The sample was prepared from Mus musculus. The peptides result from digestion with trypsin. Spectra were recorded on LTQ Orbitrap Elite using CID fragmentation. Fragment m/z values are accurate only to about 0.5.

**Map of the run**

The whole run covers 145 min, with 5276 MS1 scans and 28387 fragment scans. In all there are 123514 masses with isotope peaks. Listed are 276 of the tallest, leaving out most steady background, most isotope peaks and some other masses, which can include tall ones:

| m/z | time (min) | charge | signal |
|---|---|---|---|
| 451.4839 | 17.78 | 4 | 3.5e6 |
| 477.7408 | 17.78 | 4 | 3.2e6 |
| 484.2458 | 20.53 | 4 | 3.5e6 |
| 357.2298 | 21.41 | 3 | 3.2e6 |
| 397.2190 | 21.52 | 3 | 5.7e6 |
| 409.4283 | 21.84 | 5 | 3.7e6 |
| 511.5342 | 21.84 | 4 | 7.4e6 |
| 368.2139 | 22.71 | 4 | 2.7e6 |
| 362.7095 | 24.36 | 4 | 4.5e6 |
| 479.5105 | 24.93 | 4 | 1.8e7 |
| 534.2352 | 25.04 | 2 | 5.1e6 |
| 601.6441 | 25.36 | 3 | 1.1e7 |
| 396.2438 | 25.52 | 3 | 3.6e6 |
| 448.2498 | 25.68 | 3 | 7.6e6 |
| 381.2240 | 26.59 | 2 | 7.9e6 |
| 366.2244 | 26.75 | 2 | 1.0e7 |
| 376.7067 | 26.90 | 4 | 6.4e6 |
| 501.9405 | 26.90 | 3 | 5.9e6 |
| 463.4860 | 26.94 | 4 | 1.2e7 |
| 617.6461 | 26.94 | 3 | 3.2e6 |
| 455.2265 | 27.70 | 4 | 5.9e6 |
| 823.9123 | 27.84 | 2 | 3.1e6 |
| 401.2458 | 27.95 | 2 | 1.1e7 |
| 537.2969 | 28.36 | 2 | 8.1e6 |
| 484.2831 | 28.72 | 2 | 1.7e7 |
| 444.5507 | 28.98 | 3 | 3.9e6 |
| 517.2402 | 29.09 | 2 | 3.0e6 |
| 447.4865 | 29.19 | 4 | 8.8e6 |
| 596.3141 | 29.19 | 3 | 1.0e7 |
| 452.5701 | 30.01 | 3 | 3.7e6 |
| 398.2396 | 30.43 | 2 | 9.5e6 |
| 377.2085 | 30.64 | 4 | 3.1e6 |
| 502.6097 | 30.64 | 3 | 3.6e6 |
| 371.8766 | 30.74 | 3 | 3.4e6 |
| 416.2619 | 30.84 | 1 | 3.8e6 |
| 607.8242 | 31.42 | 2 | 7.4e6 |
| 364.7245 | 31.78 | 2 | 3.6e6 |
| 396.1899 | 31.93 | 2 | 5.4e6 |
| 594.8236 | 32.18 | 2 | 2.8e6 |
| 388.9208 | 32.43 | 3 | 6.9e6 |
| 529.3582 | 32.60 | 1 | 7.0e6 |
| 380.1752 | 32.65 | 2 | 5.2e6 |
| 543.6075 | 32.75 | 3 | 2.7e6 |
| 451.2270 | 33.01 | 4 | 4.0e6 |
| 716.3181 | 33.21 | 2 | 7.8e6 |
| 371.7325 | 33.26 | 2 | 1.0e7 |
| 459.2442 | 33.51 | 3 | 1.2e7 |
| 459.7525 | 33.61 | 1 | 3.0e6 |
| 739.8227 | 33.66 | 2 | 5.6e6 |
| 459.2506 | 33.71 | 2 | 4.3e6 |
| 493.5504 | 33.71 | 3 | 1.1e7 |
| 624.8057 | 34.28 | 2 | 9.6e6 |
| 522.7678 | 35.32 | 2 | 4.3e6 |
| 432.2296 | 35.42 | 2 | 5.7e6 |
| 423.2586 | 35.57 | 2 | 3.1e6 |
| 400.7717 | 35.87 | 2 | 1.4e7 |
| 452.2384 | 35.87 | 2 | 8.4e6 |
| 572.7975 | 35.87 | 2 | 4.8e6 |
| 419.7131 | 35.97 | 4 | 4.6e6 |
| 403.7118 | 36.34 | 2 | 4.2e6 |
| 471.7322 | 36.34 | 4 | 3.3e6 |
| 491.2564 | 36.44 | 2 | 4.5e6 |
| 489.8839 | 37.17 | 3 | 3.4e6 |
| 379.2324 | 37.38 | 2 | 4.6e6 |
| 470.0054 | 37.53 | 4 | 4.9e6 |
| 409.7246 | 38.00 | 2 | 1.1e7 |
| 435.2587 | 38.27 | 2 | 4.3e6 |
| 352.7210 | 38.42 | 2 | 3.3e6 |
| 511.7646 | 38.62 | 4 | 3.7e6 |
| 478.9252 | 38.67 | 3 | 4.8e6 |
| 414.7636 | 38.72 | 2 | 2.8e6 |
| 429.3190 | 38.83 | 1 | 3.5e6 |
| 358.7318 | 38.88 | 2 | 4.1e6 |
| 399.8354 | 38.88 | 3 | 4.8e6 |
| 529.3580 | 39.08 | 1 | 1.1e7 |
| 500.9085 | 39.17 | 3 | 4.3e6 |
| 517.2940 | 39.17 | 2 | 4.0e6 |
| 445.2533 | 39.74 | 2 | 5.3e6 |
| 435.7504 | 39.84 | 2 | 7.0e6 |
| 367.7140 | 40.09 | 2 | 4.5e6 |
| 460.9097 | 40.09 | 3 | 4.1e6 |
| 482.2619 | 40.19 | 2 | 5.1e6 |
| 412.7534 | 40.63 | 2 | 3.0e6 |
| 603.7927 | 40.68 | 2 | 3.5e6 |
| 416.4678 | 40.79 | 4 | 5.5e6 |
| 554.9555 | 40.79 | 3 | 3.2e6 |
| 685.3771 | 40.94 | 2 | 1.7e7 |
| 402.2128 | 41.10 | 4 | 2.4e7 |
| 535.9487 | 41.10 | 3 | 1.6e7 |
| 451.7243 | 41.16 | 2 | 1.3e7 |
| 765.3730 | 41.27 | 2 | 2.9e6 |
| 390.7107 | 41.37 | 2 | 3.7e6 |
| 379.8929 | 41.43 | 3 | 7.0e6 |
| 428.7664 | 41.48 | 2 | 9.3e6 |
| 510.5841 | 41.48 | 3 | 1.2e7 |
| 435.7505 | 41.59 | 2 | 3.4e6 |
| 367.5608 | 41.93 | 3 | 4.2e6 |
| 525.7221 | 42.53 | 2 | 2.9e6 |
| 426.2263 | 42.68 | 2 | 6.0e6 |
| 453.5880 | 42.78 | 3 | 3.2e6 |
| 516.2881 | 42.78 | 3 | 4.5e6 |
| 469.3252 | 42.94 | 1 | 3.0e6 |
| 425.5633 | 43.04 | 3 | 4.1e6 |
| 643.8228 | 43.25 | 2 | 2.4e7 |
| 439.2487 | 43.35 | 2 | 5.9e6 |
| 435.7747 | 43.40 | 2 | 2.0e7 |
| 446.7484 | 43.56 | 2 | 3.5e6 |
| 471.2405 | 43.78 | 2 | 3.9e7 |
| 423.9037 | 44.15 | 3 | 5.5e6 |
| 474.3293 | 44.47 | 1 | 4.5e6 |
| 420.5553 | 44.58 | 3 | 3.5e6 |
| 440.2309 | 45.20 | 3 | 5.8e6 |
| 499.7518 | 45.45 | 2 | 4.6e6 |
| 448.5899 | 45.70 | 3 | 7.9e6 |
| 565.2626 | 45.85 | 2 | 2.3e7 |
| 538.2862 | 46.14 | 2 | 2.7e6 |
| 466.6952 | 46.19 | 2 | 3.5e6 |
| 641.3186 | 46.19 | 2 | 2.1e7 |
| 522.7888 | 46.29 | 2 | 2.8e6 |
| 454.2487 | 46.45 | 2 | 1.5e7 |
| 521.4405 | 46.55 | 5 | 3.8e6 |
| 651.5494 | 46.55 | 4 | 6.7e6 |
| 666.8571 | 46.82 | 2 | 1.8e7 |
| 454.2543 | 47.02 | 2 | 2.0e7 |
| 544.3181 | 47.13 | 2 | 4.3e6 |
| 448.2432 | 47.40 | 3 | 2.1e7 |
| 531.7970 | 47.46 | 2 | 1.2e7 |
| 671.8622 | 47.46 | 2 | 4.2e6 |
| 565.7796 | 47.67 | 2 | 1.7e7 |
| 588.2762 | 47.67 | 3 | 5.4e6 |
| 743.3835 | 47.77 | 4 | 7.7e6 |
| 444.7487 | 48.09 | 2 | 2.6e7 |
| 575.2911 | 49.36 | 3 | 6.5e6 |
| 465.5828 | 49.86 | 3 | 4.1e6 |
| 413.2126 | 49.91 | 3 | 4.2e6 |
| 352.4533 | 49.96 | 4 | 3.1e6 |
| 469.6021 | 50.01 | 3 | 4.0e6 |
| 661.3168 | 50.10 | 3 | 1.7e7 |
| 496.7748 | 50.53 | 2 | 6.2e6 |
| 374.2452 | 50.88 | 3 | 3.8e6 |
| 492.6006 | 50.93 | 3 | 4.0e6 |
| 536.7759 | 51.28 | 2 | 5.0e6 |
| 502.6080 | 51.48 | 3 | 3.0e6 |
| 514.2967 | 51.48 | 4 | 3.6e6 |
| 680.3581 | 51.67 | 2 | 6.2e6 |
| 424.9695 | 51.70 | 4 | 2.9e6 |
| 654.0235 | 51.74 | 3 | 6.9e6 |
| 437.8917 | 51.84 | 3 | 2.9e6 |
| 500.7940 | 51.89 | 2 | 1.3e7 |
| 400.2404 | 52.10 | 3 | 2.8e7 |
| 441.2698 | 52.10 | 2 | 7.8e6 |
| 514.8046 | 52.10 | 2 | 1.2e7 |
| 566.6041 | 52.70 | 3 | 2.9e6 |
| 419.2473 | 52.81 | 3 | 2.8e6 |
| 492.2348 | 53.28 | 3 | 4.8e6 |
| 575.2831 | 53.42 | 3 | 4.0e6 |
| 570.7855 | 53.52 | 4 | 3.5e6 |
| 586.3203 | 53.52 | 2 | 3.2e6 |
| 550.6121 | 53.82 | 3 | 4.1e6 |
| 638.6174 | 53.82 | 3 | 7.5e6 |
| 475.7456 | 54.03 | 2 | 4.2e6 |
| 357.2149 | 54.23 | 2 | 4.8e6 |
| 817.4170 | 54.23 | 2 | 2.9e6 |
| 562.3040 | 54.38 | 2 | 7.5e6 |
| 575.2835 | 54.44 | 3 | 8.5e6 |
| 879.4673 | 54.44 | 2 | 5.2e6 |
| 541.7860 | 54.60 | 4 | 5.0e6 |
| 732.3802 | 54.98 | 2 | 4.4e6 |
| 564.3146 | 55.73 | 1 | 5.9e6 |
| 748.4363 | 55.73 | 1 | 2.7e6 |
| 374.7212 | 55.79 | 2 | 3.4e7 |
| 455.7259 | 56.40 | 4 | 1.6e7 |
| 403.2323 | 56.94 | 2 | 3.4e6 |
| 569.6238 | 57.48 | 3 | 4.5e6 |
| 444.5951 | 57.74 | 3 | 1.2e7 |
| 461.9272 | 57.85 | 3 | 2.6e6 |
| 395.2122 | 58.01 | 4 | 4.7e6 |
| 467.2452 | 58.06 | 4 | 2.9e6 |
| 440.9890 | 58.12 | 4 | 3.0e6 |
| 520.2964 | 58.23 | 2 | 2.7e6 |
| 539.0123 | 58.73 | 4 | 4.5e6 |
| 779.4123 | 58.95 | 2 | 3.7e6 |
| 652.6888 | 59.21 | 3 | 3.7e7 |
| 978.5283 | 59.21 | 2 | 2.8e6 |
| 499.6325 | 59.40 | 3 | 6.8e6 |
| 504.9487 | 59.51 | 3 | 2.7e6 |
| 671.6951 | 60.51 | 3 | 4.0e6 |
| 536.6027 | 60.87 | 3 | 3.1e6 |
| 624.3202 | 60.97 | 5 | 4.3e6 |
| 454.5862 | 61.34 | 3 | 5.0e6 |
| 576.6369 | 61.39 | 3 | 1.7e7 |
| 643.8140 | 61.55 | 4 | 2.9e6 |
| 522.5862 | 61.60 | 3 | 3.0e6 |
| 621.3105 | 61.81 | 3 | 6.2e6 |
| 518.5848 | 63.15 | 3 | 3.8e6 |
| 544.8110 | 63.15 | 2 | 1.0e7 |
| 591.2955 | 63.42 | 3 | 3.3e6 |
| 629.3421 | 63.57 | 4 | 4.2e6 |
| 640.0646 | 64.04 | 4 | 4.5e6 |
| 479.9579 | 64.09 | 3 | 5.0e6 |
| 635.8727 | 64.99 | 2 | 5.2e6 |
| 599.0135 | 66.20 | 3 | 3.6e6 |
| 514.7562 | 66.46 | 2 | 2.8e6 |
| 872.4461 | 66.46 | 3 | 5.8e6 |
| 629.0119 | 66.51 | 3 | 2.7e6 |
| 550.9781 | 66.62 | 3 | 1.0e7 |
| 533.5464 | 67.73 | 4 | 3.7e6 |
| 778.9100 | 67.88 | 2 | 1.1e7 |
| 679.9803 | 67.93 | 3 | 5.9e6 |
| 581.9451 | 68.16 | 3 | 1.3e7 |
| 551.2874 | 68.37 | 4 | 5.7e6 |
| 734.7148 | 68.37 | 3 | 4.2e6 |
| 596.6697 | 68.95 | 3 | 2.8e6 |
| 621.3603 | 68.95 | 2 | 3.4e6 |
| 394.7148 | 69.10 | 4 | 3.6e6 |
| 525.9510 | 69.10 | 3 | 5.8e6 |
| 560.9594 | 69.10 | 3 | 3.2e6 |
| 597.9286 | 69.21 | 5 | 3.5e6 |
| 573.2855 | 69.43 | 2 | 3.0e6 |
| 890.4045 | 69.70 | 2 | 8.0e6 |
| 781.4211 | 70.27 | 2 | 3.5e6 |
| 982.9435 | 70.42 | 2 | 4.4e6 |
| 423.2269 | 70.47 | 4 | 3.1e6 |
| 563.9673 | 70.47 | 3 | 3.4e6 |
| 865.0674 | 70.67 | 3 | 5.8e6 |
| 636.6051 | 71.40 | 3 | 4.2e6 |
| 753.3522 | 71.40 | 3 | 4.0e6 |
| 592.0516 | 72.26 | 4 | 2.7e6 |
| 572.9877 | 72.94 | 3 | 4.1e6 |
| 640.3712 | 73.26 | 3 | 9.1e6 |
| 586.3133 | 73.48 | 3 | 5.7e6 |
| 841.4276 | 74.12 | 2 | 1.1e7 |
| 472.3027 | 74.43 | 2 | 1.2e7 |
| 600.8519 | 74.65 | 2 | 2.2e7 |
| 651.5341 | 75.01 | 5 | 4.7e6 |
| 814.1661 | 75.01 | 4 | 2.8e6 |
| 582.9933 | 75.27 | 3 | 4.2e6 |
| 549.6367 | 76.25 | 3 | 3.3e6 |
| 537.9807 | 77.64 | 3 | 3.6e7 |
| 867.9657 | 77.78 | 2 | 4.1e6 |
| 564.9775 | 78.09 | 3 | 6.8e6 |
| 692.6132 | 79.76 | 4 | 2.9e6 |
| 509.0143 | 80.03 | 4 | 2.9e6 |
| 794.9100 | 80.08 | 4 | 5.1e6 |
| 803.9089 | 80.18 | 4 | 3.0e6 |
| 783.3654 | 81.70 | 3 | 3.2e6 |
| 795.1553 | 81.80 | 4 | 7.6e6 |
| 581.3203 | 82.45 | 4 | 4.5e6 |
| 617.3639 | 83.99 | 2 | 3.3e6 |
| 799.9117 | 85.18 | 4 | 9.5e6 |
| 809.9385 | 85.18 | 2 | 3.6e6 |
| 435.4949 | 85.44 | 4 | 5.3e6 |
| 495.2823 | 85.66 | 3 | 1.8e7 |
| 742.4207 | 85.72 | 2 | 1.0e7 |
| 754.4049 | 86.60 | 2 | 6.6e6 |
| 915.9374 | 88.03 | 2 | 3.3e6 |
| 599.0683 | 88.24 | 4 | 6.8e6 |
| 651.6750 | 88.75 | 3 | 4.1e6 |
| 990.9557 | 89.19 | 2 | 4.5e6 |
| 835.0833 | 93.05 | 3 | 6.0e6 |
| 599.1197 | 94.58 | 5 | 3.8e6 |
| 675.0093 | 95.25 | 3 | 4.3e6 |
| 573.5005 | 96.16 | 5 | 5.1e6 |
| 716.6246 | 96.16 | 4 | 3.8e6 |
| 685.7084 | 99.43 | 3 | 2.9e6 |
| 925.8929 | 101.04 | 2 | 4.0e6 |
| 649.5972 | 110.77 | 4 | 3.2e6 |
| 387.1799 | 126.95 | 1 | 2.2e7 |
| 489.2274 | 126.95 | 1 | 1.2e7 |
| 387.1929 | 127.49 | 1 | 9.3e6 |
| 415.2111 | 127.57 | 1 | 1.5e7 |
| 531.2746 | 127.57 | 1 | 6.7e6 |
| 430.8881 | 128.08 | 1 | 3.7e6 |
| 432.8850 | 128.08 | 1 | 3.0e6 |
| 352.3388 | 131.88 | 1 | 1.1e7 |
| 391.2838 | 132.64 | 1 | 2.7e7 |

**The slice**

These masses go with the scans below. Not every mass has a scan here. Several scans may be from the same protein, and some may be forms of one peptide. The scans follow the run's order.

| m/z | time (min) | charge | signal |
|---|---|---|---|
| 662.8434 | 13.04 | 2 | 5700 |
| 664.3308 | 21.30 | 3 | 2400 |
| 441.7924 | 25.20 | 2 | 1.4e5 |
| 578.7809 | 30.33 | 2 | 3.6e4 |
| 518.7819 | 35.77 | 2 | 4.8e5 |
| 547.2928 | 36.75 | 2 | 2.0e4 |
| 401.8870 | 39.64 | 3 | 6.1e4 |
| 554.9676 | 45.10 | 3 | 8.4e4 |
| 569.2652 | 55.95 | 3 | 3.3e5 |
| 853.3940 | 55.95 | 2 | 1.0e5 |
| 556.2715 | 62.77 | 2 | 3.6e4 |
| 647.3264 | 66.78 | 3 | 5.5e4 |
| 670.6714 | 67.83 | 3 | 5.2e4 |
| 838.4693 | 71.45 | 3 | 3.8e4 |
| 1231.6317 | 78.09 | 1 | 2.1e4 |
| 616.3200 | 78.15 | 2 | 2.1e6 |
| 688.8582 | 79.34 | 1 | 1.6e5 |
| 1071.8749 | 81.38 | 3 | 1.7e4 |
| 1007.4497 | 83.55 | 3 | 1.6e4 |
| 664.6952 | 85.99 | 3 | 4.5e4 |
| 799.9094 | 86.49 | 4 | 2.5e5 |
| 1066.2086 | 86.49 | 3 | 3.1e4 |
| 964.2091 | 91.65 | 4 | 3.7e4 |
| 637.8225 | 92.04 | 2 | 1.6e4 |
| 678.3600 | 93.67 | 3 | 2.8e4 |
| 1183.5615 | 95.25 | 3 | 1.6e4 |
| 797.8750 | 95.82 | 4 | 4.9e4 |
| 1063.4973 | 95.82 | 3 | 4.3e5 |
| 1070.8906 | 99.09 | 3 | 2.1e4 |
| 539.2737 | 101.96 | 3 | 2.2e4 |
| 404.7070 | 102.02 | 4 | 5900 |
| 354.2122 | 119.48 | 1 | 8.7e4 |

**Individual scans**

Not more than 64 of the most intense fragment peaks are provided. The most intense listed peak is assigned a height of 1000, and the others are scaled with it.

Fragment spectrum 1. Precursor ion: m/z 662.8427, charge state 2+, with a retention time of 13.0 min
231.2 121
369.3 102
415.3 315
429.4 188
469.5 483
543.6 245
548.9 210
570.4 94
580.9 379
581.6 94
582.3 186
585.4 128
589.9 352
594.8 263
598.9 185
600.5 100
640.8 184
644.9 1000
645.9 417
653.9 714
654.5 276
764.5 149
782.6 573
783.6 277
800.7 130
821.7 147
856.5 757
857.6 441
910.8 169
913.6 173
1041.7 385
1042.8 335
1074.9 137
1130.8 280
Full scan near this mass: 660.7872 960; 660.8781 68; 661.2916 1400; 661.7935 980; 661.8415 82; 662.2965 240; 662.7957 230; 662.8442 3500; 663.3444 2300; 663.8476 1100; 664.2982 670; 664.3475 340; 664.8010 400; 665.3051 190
Putative peptide: HGGYKPTDK(cam)HK
Conf.: more likely than not
Fragment annotation: 469.5 [y3], 782.6 [y6], 910.8 [y7], 1130.8 [y9], 415.3 [b4], 543.6 [b5], 856.5 [b8], 1041.7 [b9], 589.9 [b10 2+], 764.5 [y6-H2O], 653.9 [precursor-H2O 2+], 783.6 [y6 iso1], 857.6 [b8 iso1]

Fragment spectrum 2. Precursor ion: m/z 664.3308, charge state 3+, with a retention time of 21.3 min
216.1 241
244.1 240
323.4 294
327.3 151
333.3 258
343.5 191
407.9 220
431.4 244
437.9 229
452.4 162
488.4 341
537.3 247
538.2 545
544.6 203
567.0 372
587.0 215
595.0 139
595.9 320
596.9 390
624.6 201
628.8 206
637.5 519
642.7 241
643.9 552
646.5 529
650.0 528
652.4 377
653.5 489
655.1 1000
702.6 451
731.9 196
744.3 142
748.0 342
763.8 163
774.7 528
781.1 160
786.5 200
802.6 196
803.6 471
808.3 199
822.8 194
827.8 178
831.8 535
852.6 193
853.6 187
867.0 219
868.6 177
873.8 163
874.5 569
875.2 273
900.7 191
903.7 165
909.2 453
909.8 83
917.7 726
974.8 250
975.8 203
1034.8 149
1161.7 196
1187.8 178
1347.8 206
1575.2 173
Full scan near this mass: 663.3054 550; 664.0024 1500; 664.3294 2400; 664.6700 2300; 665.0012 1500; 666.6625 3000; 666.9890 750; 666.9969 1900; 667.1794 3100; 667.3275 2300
Putative peptide: IGDTDLAGMSSEQVAQ(deam)VLR
Conf.: more likely than not
Fragment annotation: 407.9 [y7 2+], 874.5 [b9], 437.9 [b9 2+], 702.6 [b14 2+], 852.6 [b17 2+], 909.2 [b18 2+], 653.5 [y12 2+ or b13 2+]

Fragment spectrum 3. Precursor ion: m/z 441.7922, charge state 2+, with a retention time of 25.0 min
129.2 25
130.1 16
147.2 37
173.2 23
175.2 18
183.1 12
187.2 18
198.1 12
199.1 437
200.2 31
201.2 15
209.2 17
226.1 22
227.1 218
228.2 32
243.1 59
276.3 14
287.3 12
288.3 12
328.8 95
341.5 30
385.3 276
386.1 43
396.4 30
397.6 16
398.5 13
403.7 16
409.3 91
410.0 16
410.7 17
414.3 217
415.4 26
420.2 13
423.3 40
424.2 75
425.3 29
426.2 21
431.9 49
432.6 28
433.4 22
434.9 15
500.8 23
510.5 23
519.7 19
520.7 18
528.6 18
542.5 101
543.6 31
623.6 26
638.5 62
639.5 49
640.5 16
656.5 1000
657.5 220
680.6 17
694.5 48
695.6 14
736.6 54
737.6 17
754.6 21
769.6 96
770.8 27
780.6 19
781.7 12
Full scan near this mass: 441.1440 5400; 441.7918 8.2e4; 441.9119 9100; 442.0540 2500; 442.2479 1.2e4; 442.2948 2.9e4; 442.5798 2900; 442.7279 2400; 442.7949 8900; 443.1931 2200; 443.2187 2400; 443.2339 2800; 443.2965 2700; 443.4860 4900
Putative peptide: LLNKPGLK
Conf.: about even
Other contenders: ILNKPGLK [about even]
These differ only by I and L, which have the same mass.
Fragment annotation under the best match: 147.2 [y1], 414.3 [y4], 542.5 [y5], 656.5 [y6], 328.8 [y6 2+], 769.6 [y7], 385.3 [y7 2+], 227.1 [b2], 623.6 [b6], 736.6 [b7], 129.2 [y1-H2O], 638.5 [y6-H2O], 199.1 [a2], 415.4 [y4 iso1], 543.6 [y5 iso1], 657.5 [y6 iso1], 737.6 [b7 iso1], 770.8 [y7 iso1]

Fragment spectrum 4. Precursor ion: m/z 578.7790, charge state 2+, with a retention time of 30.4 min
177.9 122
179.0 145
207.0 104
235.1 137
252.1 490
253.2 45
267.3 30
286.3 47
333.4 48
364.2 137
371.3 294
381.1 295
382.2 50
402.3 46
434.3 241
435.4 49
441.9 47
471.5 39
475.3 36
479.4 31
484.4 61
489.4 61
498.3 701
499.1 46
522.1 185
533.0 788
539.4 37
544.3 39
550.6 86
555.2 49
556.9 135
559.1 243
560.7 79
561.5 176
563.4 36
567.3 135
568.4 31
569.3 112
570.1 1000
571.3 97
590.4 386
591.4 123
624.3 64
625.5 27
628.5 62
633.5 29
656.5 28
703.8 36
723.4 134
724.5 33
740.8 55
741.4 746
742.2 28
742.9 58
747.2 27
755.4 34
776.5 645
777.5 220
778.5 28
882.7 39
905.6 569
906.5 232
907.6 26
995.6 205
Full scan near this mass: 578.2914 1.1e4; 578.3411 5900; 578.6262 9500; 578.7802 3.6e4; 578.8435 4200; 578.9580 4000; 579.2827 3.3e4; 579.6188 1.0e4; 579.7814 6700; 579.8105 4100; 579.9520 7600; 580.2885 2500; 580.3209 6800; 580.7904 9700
Putative peptide: (cam)-GHEWGVTTGR
Conf.: about even
Other contenders: GH(cam)EWGVTTGR [less likely]
These differ only in where the modification sits.
Fragment annotation under the best match: 434.3 [y4], 267.3 [y5 2+], 590.4 [y6], 776.5 [y7], 905.6 [y8], 252.1 [b2], 381.1 [b3], 567.3 [b4], 624.3 [b5], 723.4 [b6], 570.1 [precursor-H2O 2+], 382.2 [b3 iso1], 435.4 [y4 iso1], 568.4 [b4 iso1], 591.4 [y6 iso1], 625.5 [b5 iso1], 724.5 [b6 iso1], 777.5 [y7 iso1], 906.5 [y8 iso1]

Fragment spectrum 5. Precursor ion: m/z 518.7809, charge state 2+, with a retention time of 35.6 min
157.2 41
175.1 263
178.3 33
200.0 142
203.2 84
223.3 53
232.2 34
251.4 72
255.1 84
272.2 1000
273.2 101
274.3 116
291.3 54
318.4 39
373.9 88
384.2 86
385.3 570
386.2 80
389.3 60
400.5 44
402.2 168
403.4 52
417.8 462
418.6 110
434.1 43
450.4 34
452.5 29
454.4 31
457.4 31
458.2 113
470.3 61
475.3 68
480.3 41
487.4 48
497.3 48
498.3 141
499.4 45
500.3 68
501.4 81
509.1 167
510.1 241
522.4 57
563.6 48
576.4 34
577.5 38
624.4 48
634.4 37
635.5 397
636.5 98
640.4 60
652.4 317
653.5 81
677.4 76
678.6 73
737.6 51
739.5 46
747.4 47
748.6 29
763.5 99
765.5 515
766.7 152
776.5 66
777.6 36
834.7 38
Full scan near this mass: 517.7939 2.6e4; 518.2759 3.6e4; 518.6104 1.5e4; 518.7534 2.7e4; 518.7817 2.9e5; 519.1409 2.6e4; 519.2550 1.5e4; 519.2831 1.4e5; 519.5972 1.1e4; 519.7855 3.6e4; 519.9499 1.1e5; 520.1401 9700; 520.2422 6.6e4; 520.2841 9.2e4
Putative peptide: SDAQIHIPR
Conf.: almost certain
Fragment annotation: 272.2 [y2], 385.3 [y3], 522.4 [y4], 635.5 [y5], 763.5 [y6], 417.8 [y7 2+], 475.3 [y8 2+], 203.2 [b2], 274.3 [b3], 402.2 [b4], 652.4 [b6], 765.5 [b7], 157.2 [y1-H2O], 255.1 [y2-NH3], 384.2 [b4-H2O], 497.3 [b5-H2O], 498.3 [b5-NH3], 634.4 [b6-H2O], 747.4 [b7-H2O], 624.4 [a6], 175.1 [a2 or y1], 510.1 [precursor-H2O 2+], 386.2 [y3 iso1], 403.4 [b4 iso1], 499.4 [b5-NH3 iso1], 636.5 [y5 iso1], 653.5 [b6 iso1], 748.6 [b7-H2O iso1], 766.7 [b7 iso1]

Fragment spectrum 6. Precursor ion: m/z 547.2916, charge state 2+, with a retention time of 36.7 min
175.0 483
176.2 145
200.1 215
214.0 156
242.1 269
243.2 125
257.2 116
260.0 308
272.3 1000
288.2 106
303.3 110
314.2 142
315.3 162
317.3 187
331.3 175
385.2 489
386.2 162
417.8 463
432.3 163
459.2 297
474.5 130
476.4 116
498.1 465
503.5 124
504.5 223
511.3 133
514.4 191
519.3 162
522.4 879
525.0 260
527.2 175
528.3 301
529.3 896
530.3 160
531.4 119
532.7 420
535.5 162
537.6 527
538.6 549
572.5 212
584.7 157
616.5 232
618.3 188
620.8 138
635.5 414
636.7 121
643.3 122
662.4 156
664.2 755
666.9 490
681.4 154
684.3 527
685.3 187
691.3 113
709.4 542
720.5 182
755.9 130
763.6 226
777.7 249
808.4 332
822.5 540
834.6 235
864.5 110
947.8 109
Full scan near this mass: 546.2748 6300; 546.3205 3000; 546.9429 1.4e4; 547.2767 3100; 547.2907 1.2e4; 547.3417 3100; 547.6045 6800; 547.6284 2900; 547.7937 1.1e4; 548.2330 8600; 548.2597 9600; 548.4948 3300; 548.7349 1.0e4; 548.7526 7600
Against scan 5, this peptide measures about 57.02 Da heavier. Recurring here: that scan's y2, y3, y4, y5, y6 and y7 2+. Moved by the same mass: that scan's b2 to 260.0, b3 to 331.3, b4 to 459.2, b6 to 709.4, b7 to 822.5.
Putative peptide: (cam)-SDAQIHIPR
Conf.: about even
Other contenders: SD(cam)AQIHIPR [less likely]
These differ only in where the modification sits.
Fragment annotation under the best match: 175.0 [y1], 272.3 [y2], 385.2 [y3], 522.4 [y4], 635.5 [y5], 763.6 [y6], 834.6 [y7], 417.8 [y7 2+], 260.0 [b2], 331.3 [b3], 459.2 [b4], 709.4 [b6], 822.5 [b7], 242.1 [b2-H2O], 691.3 [b6-H2O], 681.4 [a6], 538.6 [precursor-H2O 2+], 386.2 [y3 iso1]

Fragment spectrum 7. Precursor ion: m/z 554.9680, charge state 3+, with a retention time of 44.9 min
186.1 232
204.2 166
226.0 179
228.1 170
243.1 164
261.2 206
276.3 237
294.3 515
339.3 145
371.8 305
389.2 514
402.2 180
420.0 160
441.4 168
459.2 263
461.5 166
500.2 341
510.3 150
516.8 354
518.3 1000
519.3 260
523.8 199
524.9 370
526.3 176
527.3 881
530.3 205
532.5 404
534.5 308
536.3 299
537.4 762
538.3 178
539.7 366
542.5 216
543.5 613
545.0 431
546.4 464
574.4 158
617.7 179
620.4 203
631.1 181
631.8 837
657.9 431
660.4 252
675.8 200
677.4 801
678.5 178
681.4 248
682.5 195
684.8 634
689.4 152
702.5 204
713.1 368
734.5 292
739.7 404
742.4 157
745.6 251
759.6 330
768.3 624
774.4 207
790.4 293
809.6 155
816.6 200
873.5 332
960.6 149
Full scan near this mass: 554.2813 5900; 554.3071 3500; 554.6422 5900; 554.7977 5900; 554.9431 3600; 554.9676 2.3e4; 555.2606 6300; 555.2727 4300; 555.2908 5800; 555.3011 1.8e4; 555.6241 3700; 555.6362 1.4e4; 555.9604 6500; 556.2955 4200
Putative peptide: KGTDFQLNQLEGK(cam)K
Conf.: about even
Other contenders: KGTDFQLNQLEGKK(cam) [less likely]
These differ only in where the modification sits.
Fragment annotation under the best match: 389.2 [y3], 518.3 [y4], 873.5 [y7], 631.8 [y10 2+], 739.7 [y12 2+], 768.3 [y13 2+], 186.1 [b2], 402.2 [b4], 677.4 [b6], 339.3 [b6 2+], 790.4 [b7], 516.8 [b9 2+], 742.4 [y6-NH3], 660.4 [b6-NH3], 519.3 [y4 iso1], 678.5 [b6 iso1]

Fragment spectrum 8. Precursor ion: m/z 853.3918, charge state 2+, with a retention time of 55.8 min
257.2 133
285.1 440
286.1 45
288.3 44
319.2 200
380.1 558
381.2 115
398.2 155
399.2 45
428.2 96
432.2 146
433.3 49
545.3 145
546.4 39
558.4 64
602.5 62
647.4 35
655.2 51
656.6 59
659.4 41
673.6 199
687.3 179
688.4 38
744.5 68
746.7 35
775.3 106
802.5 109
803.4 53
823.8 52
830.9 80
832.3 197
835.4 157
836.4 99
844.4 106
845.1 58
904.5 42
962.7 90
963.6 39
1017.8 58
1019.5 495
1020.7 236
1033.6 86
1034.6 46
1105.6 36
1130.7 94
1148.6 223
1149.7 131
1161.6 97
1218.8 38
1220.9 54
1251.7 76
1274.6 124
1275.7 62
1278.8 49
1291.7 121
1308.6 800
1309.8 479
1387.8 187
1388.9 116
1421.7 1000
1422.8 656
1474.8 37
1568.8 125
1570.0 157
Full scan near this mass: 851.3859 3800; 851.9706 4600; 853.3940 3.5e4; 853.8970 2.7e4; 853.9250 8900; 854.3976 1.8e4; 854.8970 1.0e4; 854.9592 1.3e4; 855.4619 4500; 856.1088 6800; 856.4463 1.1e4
Putative peptide: HFIC(cam)EGC(cam)EQLLSGR
Conf.: almost certain
Fragment annotation: 319.2 [y3], 432.2 [y4], 545.3 [y5], 673.6 [y6], 802.5 [y7], 962.7 [y8], 1019.5 [y9], 1148.6 [y10], 1308.6 [y11], 1421.7 [y12], 1568.8 [y13], 285.1 [b2], 398.2 [b3], 558.4 [b4], 687.3 [b5], 744.5 [b6], 904.5 [b7], 1033.6 [b8], 1161.6 [b9], 1274.6 [b10], 1387.8 [b11], 1474.8 [b12], 1291.7 [y11-NH3], 380.1 [b3-H2O], 257.2 [a2], 659.4 [a5], 844.4 [precursor-H2O 2+], 381.2 [b3-H2O iso1], 399.2 [b3 iso1], 433.3 [y4 iso1], 546.4 [y5 iso1], 688.4 [b5 iso1], 803.4 [y7 iso1], 963.6 [y8 iso1], 1020.7 [y9 iso1], 1034.6 [b8 iso1], 1149.7 [y10 iso1], 1275.7 [b10 iso1], 1388.9 [b11 iso1], 1422.8 [y12 iso1]

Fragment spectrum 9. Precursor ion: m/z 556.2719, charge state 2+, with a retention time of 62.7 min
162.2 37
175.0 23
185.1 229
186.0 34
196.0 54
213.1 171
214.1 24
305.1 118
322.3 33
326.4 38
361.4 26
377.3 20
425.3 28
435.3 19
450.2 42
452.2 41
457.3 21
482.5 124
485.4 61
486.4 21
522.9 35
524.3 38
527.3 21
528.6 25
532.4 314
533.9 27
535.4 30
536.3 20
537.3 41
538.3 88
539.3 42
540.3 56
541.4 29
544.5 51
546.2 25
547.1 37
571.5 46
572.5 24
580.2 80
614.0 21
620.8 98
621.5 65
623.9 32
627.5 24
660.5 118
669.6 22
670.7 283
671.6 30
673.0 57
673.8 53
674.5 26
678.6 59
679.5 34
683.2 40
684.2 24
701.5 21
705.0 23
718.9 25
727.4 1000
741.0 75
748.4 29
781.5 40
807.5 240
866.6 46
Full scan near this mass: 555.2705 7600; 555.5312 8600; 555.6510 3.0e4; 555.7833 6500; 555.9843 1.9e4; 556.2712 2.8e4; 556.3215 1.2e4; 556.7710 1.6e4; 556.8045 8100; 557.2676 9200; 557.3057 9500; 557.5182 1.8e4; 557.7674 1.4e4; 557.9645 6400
Putative peptide: (cam)-SC(cam)FQPLFR
Conf.: highly likely
Fragment annotation: 322.3 [y2], 435.3 [y3], 532.4 [y4], 660.5 [y5], 807.5 [y6], 305.1 [b2], 452.2 [b3], 580.2 [b4]

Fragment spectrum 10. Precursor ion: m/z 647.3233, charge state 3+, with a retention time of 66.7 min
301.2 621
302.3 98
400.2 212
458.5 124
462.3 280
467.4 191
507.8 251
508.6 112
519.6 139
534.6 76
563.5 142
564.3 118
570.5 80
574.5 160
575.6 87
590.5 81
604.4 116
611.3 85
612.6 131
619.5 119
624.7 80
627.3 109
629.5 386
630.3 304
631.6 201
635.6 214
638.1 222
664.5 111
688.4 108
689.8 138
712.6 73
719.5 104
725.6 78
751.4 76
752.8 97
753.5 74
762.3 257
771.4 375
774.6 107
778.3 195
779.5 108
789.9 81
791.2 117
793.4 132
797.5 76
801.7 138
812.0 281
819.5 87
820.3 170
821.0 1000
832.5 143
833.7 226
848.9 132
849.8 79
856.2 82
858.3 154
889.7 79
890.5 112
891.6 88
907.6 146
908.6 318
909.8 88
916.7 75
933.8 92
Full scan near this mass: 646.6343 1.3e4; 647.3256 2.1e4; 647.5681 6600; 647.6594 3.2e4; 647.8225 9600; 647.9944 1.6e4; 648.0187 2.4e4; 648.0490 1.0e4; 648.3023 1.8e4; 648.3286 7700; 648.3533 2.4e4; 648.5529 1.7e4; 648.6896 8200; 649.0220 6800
Putative peptide: QEQIPHSSVTTKWQDR
Conf.: about even
Fragment annotation: 604.4 [y4], 778.3 [y13 2+], 907.6 [b8], 762.3 [b13 2+], 916.7 [y7-H2O], 712.6 [y12-H2O 2+]

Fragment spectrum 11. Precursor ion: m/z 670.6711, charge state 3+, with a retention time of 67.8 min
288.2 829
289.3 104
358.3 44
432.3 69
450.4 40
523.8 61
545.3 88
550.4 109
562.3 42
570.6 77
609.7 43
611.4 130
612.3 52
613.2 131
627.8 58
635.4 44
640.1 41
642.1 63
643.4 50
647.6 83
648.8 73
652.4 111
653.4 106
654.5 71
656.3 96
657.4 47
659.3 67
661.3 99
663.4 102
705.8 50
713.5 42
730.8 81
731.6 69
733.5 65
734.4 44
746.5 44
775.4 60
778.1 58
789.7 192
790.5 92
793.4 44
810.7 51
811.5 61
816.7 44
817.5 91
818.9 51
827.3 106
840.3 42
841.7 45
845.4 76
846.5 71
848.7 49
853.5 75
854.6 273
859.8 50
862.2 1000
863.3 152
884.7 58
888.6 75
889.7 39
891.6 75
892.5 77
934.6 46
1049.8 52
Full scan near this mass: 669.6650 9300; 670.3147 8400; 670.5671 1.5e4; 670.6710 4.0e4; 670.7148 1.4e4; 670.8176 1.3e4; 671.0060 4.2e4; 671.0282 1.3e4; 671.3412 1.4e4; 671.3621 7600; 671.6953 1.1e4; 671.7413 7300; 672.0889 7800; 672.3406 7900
Putative peptide: SSKELEDMNQK(cam)LFDLR
Conf.: about even
Other contenders: SSKELE(cam)DMNQKLFDLR [less likely]; SSKELEDM(cam)NQKLFDLR [less likely]
These differ only in where the modification sits.
Fragment annotation under the best match: 288.2 [y2], 550.4 [y4], 663.4 [y5], 848.7 [y6], 611.4 [y9 2+], 733.5 [y11 2+], 854.6 [y13 2+], 432.3 [b4], 545.3 [b5], 730.8 [b12 2+], 862.2 [b14 2+], 656.3 [b6-H2O]

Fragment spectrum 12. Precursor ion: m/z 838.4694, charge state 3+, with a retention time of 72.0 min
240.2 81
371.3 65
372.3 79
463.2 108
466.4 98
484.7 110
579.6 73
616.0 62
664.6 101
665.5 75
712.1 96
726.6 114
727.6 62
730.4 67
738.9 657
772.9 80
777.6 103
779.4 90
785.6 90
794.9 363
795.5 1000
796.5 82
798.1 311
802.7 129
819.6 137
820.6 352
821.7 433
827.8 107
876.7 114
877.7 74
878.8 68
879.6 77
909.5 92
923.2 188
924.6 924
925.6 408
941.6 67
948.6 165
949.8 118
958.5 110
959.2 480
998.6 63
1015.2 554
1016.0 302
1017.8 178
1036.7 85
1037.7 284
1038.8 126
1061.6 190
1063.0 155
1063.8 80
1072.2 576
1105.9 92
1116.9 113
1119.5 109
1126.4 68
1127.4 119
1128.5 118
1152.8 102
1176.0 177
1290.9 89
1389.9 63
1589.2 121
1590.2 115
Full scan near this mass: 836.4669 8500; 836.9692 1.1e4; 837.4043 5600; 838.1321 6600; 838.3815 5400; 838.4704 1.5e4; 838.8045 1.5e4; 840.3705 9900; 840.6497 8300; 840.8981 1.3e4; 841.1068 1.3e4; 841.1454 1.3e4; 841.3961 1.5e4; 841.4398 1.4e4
Putative peptide: GTVIIIAN(deam)HGDRIDIPPGAVLENK
Conf.: less likely
Other contenders: GTVIIIANHGDRIDIPPGAVLENK as its M+1 isotope [less likely]; GTVIIIANHGDR(cit)IDIPPGAVLENK [less likely]; GTVIIIANHGDRIDIPPGAVLEN(deam)K [less likely]
Fragment annotation under the best match: 730.4 [y7], 924.6 [y9], 1037.7 [y10], 1152.8 [y11], 959.2 [y18 2+], 1072.2 [y20 2+], 819.6 [y23 3+], 371.3 [b4], 738.9 [b14 2+], 795.5 [b15 2+], 1127.4 [b22 2+], 372.3 [y3-H2O], 240.2 [b3-H2O], 466.4 [b5-H2O], 579.6 [b6-H2O], 1063.0 [b21 2+ or y20-H2O 2+], 925.6 [y9 iso1], 1038.8 [y10 iso1]

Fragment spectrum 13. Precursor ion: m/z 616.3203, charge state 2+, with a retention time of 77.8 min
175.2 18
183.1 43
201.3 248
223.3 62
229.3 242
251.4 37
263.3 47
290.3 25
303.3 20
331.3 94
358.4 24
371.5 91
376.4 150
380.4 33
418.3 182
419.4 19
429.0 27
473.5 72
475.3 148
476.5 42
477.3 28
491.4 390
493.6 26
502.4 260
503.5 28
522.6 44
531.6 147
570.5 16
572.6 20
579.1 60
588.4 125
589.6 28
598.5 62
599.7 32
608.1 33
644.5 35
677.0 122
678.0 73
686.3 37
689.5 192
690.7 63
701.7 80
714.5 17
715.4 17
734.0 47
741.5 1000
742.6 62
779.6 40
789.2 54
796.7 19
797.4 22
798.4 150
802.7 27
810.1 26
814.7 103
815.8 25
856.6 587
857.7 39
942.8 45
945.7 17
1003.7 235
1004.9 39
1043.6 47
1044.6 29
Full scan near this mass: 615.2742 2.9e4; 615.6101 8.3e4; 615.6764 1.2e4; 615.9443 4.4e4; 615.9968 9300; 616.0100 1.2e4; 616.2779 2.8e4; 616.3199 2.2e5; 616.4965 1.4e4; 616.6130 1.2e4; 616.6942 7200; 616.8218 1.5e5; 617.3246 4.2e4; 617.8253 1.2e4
Putative peptide: DLFDPIIQDR
Conf.: almost certain
Fragment annotation: 175.2 [y1], 290.3 [y2], 418.3 [y3], 531.6 [y4], 644.5 [y5], 741.5 [y6], 371.5 [y6 2+], 856.6 [y7], 429.0 [y7 2+], 1003.7 [y8], 502.4 [y8 2+], 229.3 [b2], 376.4 [b3], 491.4 [b4], 588.4 [b5], 814.7 [b7], 942.8 [b8], 358.4 [b3-H2O], 473.5 [b4-H2O], 201.3 [a2], 419.4 [y3 iso1], 589.6 [b5 iso1], 742.6 [y6 iso1], 815.8 [b7 iso1], 857.7 [y7 iso1]

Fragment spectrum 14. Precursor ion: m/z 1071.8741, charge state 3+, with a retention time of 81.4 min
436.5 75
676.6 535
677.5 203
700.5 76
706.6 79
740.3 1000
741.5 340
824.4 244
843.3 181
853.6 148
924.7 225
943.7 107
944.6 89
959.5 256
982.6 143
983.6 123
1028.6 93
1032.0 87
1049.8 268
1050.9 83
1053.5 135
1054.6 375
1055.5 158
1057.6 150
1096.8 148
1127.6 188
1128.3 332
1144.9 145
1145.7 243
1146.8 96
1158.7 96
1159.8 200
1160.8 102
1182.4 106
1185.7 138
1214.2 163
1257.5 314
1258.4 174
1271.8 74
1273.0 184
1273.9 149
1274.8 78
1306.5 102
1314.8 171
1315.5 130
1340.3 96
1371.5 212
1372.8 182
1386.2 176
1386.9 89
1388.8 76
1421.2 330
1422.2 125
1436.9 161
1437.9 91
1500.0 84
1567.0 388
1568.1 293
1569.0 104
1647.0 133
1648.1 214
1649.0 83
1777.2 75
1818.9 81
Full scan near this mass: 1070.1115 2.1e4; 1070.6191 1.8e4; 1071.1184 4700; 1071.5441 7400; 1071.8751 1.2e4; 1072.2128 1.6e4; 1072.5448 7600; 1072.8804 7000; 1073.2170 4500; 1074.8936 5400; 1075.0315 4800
Putative peptide: TTGIVLDSGDGVTHN(deam)VPIYEGYALPHAIM(ox)R
Conf.: more likely than not
Fragment annotation: 740.3 [y6], 853.6 [y7], 924.7 [y8], 1436.9 [y12], 1647.0 [y14], 1128.3 [y20 2+], 1185.7 [y21 2+], 1214.2 [y22 2+], 1257.5 [y23 2+], 1315.5 [y24 2+], 1421.2 [y26 2+], 700.5 [b7], 959.5 [b10], 1145.7 [b22 2+], 1437.9 [y12 iso1]

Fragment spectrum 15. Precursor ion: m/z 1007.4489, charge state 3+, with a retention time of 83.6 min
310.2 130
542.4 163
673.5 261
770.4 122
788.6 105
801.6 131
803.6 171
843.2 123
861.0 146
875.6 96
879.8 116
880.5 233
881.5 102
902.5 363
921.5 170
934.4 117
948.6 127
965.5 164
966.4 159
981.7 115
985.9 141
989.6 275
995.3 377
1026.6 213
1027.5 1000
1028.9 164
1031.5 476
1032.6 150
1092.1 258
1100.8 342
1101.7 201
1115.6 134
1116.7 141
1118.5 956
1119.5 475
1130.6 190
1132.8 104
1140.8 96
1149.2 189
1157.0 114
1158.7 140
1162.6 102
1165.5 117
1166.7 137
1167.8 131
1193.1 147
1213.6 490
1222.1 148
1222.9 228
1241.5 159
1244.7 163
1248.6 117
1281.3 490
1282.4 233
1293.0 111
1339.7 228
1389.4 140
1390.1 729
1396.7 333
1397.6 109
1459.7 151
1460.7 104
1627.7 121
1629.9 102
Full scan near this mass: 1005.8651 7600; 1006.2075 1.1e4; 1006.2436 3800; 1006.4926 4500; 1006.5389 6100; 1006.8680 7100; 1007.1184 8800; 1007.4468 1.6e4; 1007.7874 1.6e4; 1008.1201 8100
Putative peptide: QLTSFIEKGQEMC(cam)ADYSENTFTEYK as its M+1 isotope
Conf.: about even
Other contenders: Q(deam)LTSFIEKGQEMC(cam)ADYSENTFTEYK [less likely]; QLTSFIEKGQ(deam)EMC(cam)ADYSENTFTEYK [less likely]
Fragment annotation under the best match: 310.2 [y2], 788.6 [y6], 902.5 [y7], 1031.5 [y8], 1118.5 [y9], 1281.3 [y10], 1396.7 [y11], 1627.7 [y13], 879.8 [y14 2+], 1100.8 [y18 2+], 1165.5 [y19 2+], 1222.1 [y20 2+], 1389.4 [y23 2+], 1132.8 [b10], 995.3 [b17 2+], 1116.7 [b19 2+], 770.4 [y6-H2O], 1115.6 [b10-NH3], 1244.7 [b11-NH3], 803.6 [b14-H2O 2+], 861.0 [b15-H2O 2+], 1032.6 [y8 iso1], 1119.5 [y9 iso1], 1282.4 [y10 iso1], 1397.6 [y11 iso1]

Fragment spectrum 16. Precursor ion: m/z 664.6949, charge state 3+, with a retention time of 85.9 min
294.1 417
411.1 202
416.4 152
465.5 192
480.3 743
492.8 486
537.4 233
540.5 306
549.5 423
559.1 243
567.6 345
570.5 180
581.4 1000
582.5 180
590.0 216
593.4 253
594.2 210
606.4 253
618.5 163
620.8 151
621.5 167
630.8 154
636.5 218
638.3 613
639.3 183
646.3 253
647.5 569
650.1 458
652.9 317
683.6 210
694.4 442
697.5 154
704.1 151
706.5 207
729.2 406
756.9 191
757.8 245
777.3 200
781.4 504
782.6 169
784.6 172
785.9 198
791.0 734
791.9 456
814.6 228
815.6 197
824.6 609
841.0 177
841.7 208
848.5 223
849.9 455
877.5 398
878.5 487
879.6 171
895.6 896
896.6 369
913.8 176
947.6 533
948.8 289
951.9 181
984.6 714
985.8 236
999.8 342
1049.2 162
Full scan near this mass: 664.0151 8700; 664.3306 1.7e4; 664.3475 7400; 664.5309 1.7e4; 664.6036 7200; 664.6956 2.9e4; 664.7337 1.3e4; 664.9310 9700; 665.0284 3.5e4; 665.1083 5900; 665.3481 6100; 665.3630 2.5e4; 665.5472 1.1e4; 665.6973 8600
Putative peptide: AVEK(cam)LSVEALNSLTGEFK
Conf.: less likely
Other contenders: (cam)-AVEKLSVEALNSLTGEFK [less likely]; AVE(cam)KLSVEALNSLTGEFK [less likely]
These differ only in where the modification sits.
Fragment annotation under the best match: 294.1 [y2], 480.3 [y4], 581.4 [y5], 694.4 [y6], 781.4 [y7], 895.6 [y8], 540.5 [y10 2+], 784.6 [b7], 984.6 [b9], 492.8 [b9 2+], 549.5 [b10 2+], 606.4 [b11 2+], 650.1 [b12 2+], 706.5 [b13 2+], 756.9 [b14 2+], 849.9 [b16 2+], 841.0 [b16-H2O 2+], 582.5 [y5 iso1], 782.6 [y7 iso1], 896.6 [y8 iso1], 985.8 [b9 iso1]

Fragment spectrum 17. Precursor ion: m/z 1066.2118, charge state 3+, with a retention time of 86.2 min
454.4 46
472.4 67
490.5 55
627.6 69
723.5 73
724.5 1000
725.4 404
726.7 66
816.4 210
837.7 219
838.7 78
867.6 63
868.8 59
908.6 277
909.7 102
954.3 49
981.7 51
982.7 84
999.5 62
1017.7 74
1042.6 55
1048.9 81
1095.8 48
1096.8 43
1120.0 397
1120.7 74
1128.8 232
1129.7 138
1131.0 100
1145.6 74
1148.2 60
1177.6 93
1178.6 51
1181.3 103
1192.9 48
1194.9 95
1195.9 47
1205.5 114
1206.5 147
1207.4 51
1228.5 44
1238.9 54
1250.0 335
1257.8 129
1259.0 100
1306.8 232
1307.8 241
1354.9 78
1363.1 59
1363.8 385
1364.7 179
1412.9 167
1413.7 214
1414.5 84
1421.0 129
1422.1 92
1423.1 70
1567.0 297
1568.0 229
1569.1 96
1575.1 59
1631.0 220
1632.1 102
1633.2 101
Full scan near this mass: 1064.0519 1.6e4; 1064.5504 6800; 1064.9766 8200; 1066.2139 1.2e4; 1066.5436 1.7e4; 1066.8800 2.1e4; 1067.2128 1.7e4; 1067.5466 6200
Putative peptide: TTGIVLDSGDGVTHNVPIYEGYALPHAIMR
Conf.: almost certain
Fragment annotation: 490.5 [y4], 627.6 [y5], 724.5 [y6], 837.7 [y7], 908.6 [y8], 1128.8 [y10], 1257.8 [y11], 1421.0 [y12], 1631.0 [y14], 1120.0 [y20 2+], 1177.6 [y21 2+], 1306.8 [y24 2+], 1412.9 [y26 2+], 1567.0 [b16], 454.4 [b5-H2O], 725.4 [y6 iso1], 838.7 [y7 iso1], 909.7 [y8 iso1], 1129.7 [y10 iso1], 1422.1 [y12 iso1], 1568.0 [b16 iso1], 1632.1 [y14 iso1]

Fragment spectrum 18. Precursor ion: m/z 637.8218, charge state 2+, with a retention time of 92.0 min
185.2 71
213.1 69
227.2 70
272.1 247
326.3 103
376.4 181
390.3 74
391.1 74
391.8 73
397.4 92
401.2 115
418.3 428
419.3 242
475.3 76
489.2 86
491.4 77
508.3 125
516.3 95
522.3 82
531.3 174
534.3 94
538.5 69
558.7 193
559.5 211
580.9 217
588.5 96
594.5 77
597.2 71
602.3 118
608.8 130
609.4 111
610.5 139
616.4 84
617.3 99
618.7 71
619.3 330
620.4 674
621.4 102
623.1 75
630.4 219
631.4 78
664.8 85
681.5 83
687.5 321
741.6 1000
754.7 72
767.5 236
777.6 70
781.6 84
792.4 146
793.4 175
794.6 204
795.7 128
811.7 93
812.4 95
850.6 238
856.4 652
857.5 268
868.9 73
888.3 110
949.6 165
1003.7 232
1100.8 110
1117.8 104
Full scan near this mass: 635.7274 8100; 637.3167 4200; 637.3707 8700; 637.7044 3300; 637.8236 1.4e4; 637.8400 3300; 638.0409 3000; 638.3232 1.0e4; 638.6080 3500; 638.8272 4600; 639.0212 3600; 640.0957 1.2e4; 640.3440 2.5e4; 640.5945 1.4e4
Against scan 13, the neutral mass is about 43.00 Da heavier. The peaks in common include that scan's y3, y4, y6, y7 and y8. Shifted by that mass: scan 13's b2 to 272.1, b4 to 534.3.
Putative peptide: (carb)-DLFDPIIQDR
Conf.: more likely than not
Fragment annotation: 418.3 [y3], 531.3 [y4], 741.6 [y6], 856.4 [y7], 1003.7 [y8], 272.1 [b2], 534.3 [b4], 1100.8 [b9], 516.3 [b4-H2O], 401.2 [b3-H2O or y3-NH3]

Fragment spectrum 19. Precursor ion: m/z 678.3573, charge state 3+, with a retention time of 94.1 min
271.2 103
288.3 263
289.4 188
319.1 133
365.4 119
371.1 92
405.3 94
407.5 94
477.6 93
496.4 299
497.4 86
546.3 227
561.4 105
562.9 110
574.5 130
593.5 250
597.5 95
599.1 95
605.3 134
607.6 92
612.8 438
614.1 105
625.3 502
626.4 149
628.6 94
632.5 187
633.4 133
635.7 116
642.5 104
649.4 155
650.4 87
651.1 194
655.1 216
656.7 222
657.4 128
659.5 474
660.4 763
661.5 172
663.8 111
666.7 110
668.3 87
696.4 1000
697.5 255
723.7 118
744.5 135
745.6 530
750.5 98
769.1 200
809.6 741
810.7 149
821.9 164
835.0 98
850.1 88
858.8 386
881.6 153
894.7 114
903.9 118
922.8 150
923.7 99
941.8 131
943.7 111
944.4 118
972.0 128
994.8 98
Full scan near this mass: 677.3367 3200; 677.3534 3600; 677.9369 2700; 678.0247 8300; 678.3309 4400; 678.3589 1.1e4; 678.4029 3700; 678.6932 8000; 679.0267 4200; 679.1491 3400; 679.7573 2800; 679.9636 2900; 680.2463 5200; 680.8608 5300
Putative peptide: LLVEHQ(deam)GVSFLLAEMAM(ox)K
Conf.: about even
Other contenders: LLVEHQGVSFLLAEMAM(ox)K as its M+1 isotope [less likely]; LLVEHQ(deam)GVSFLLAEM(ox)AMK [less likely]
Fragment annotation under the best match: 365.4 [y3], 496.4 [y4], 625.3 [y5], 696.4 [y6], 809.6 [y7], 922.8 [y8], 628.6 [y11 2+], 612.8 [b11 2+], 944.4 [b17 2+], 574.5 [b5-H2O], 497.4 [y4 iso1], 626.4 [y5 iso1], 697.5 [y6 iso1], 810.7 [y7 iso1], 923.7 [y8 iso1]

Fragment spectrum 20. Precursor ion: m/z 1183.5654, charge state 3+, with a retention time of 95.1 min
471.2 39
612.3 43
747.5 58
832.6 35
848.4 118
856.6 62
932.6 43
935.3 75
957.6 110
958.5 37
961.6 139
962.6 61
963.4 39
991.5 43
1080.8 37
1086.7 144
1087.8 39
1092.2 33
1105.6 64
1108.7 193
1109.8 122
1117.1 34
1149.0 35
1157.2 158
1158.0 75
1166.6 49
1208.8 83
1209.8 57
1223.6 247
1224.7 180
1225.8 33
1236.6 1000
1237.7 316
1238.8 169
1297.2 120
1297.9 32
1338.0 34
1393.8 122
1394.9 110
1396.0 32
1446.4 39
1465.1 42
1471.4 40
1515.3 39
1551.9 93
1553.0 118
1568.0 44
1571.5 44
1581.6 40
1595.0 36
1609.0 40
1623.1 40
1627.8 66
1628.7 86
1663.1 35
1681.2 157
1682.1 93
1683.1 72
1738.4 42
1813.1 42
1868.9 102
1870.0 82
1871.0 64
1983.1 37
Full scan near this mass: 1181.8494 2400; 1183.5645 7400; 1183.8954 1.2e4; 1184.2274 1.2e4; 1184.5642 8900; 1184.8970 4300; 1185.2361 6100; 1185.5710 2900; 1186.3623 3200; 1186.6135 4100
Putative peptide: (cam)-FRC(cam)PETLFQPSFIGMESAGIHETTYNSIMK
Conf.: about even
Other contenders: FRC(cam)PE(cam)TLFQPSFIGMESAGIHETTYNSIMK [less likely]
These differ only in where the modification sits.
Fragment annotation under the best match: 856.6 [y7], 957.6 [y8], 1086.7 [y9], 1223.6 [y10], 1393.8 [y12], 1551.9 [y14], 1157.2 [y21 2+], 1595.0 [y28 2+], 747.5 [b5], 848.4 [b6], 961.6 [b7], 1236.6 [b9], 1568.0 [b12], 1208.8 [a9], 1108.7 [b8 or y20 2+], 1681.2 [y15 or b13], 1868.9 [y17 or b15], 958.5 [y8 iso1], 962.6 [b7 iso1], 1087.8 [y9 iso1], 1224.7 [y10 iso1], 1237.7 [b9 iso1], 1394.9 [y12 iso1]

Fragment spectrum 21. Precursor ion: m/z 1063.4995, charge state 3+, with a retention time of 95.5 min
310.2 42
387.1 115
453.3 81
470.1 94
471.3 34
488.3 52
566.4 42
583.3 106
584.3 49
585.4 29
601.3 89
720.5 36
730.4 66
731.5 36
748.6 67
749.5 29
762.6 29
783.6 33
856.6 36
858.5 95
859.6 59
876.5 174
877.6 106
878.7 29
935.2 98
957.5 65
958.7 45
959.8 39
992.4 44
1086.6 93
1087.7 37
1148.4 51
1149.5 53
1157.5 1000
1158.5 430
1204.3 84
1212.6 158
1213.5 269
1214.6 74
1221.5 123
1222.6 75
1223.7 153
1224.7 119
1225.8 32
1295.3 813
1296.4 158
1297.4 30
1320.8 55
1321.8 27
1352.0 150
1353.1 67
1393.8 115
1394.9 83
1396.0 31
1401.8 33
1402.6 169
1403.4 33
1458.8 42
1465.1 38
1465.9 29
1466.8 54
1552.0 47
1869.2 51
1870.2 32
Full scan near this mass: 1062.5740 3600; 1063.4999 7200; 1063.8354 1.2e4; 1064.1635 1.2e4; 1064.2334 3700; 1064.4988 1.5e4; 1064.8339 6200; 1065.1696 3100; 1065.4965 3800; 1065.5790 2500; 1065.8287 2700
Putative peptide: C(cam)PETLFQPSFIGMESAGIHETTYNSIMK
Conf.: almost certain
Fragment annotation: 856.6 [y7], 957.5 [y8], 1086.6 [y9], 1223.7 [y10], 1393.8 [y12], 1552.0 [y14], 935.2 [y17 2+], 1157.5 [y21 2+], 1221.5 [y22 2+], 1401.8 [y25 2+], 387.1 [b3], 488.3 [b4], 601.3 [b5], 748.6 [b6], 876.5 [b7], 1320.8 [b11], 470.1 [b4-H2O], 583.3 [b5-H2O], 730.4 [b6-H2O], 858.5 [b7-H2O], 720.5 [a6], 471.3 [b4-H2O iso1], 584.3 [b5-H2O iso1], 731.5 [b6-H2O iso1], 749.5 [b6 iso1], 859.6 [b7-H2O iso1], 877.6 [b7 iso1], 958.7 [y8 iso1], 1087.7 [y9 iso1], 1224.7 [y10 iso1], 1321.8 [b11 iso1], 1394.9 [y12 iso1]

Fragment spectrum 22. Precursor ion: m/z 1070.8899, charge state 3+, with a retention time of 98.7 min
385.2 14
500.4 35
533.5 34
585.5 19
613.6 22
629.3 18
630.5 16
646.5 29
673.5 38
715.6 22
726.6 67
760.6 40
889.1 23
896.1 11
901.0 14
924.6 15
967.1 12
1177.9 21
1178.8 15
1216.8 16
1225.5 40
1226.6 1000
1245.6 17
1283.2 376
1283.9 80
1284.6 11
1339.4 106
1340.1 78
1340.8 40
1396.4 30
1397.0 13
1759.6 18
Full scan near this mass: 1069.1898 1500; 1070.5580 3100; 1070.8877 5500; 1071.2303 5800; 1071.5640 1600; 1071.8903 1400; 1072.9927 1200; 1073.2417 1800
Putative peptide: NFSAIINPPQ(deam)AC(cam)ILAIGASEDKLIPADNEK
Conf.: less likely
Other contenders: NFSAIINPPQAC(cam)ILAIGASEDKLIPADN(deam)EK [less likely]; NFSAIINPPQAC(cam)ILAIGASEDKLIPADNEK as its M+1 isotope [less likely]
Fragment annotation under the best match: 673.5 [y6], 715.6 [y13 2+], 1177.9 [y22 2+], 1226.6 [y23 2+], 1283.2 [y24 2+], 1339.4 [y25 2+], 1396.4 [y26 2+], 533.5 [b5], 646.5 [b6], 760.6 [b7], 1340.8 [y12-H2O]

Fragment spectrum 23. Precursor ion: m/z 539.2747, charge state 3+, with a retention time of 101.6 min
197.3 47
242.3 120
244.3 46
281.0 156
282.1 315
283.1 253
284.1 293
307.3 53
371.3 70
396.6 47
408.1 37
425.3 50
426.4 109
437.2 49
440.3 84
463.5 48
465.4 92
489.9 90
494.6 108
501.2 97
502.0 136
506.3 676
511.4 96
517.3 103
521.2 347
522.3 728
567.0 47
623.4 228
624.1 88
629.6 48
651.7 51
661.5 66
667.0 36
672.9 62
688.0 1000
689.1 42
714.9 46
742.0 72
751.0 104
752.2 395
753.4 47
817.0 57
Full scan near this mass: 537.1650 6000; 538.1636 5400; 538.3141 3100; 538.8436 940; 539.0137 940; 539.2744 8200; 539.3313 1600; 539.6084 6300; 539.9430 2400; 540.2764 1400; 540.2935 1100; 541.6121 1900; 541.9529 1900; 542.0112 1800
Putative peptide: LQELQ(deam)EAADELDLK
Conf.: highly likely
Fragment annotation: 567.0 [y10 2+], 623.4 [y11 2+], 688.0 [y12 2+], 752.2 [y13 2+], 242.3 [b2], 371.3 [b3]

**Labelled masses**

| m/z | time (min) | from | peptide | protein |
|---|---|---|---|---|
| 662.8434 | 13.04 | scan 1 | HGGYKPTDK(cam)HK (uncertain) | Ckm, if the peptide is right |
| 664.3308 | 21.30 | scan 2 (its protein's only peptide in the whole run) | IGDTDLAGMSSEQVAQ(deam)VLR (uncertain) | Mpdz, if the peptide is right (rests on one peptide) |
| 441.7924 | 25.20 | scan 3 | LLNKPGLK (I or L uncertain) | Akr1b1 (or a close relative) |
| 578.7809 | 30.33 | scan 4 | (cam)-GHEWGVTTGR (only a guess) | Adss1, if the peptide is right |
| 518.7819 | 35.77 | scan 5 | SDAQIHIPR | Serpina1d |
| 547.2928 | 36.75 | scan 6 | (cam)-SDAQIHIPR (uncertain) | Serpina1d, if the peptide is right |
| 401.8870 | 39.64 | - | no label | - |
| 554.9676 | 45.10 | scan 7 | KGTDFQLNQLEGK(cam)K (uncertain) | Tf, if the peptide is right |
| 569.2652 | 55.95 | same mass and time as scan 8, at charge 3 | HFIC(cam)EGC(cam)EQLLSGR | Lmcd1 |
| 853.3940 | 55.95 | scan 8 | HFIC(cam)EGC(cam)EQLLSGR | Lmcd1 |
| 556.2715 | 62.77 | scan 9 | (cam)-SC(cam)FQPLFR | Ndrg2 |
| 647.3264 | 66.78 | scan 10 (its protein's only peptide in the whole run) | QEQIPHSSVTTKWQDR (only a guess) | Pnma5, if the peptide is right (rests on one peptide) |
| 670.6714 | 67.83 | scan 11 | SSKELEDMNQK(cam)LFDLR (uncertain) | Tnni2, if the peptide is right |
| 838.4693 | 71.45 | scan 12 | GTVIIIAN(deam)HGDRIDIPPGAVLENK (only a guess) | Ugp2, if the peptide is right |
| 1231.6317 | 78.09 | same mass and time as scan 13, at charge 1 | DLFDPIIQDR | Ckm |
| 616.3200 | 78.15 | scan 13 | DLFDPIIQDR | Ckm |
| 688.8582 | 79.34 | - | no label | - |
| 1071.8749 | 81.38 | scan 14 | TTGIVLDSGDGVTHN(deam)VPIYEGYALPHAIM(ox)R (uncertain) | Acta1 (or a close relative), if the peptide is right |
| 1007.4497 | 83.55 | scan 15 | QLTSFIEKGQEMC(cam)ADYSENTFTEYK as its M+1 isotope (only a guess) | Gc, if the peptide is right |
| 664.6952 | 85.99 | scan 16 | AVEK(cam)LSVEALNSLTGEFK (only a guess) | Ckm, if the peptide is right |
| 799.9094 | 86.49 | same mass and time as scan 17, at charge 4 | TTGIVLDSGDGVTHNVPIYEGYALPHAIMR | Acta1 (or a close relative) |
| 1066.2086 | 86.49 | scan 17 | TTGIVLDSGDGVTHNVPIYEGYALPHAIMR | Acta1 (or a close relative) |
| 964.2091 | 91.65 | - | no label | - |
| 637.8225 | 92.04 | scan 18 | (carb)-DLFDPIIQDR (uncertain) | Ckm, if the peptide is right |
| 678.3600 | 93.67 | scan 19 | LLVEHQ(deam)GVSFLLAEMAM(ox)K (modification uncertain) | Acadm |
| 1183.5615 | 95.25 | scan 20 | (cam)-FRC(cam)PETLFQPSFIGMESAGIHETTYNSIMK (uncertain) | Acta1 (or a close relative), if the peptide is right |
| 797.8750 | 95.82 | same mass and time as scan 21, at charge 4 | C(cam)PETLFQPSFIGMESAGIHETTYNSIMK | Acta1 (or a close relative) |
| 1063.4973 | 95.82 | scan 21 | C(cam)PETLFQPSFIGMESAGIHETTYNSIMK | Acta1 (or a close relative) |
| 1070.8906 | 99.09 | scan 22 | NFSAIINPPQ(deam)AC(cam)ILAIGASEDKLIPADNEK (only a guess) | Dlat, if the peptide is right |
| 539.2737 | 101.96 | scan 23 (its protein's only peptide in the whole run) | LQELQ(deam)EAADELDLK | Dmd (rests on one peptide) |
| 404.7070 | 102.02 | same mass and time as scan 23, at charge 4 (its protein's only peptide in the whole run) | LQELQ(deam)EAADELDLK | Dmd (rests on one peptide) |
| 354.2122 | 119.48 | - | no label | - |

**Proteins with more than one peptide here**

- Scans 17 and 21: 2 peptides of Actin, alpha skeletal muscle (Acta1, P68134). These scans cover residues 150-179 and 259-286 of its 377 residues. Each could also come from a close relative. Scans 14 and 20 may belong here too.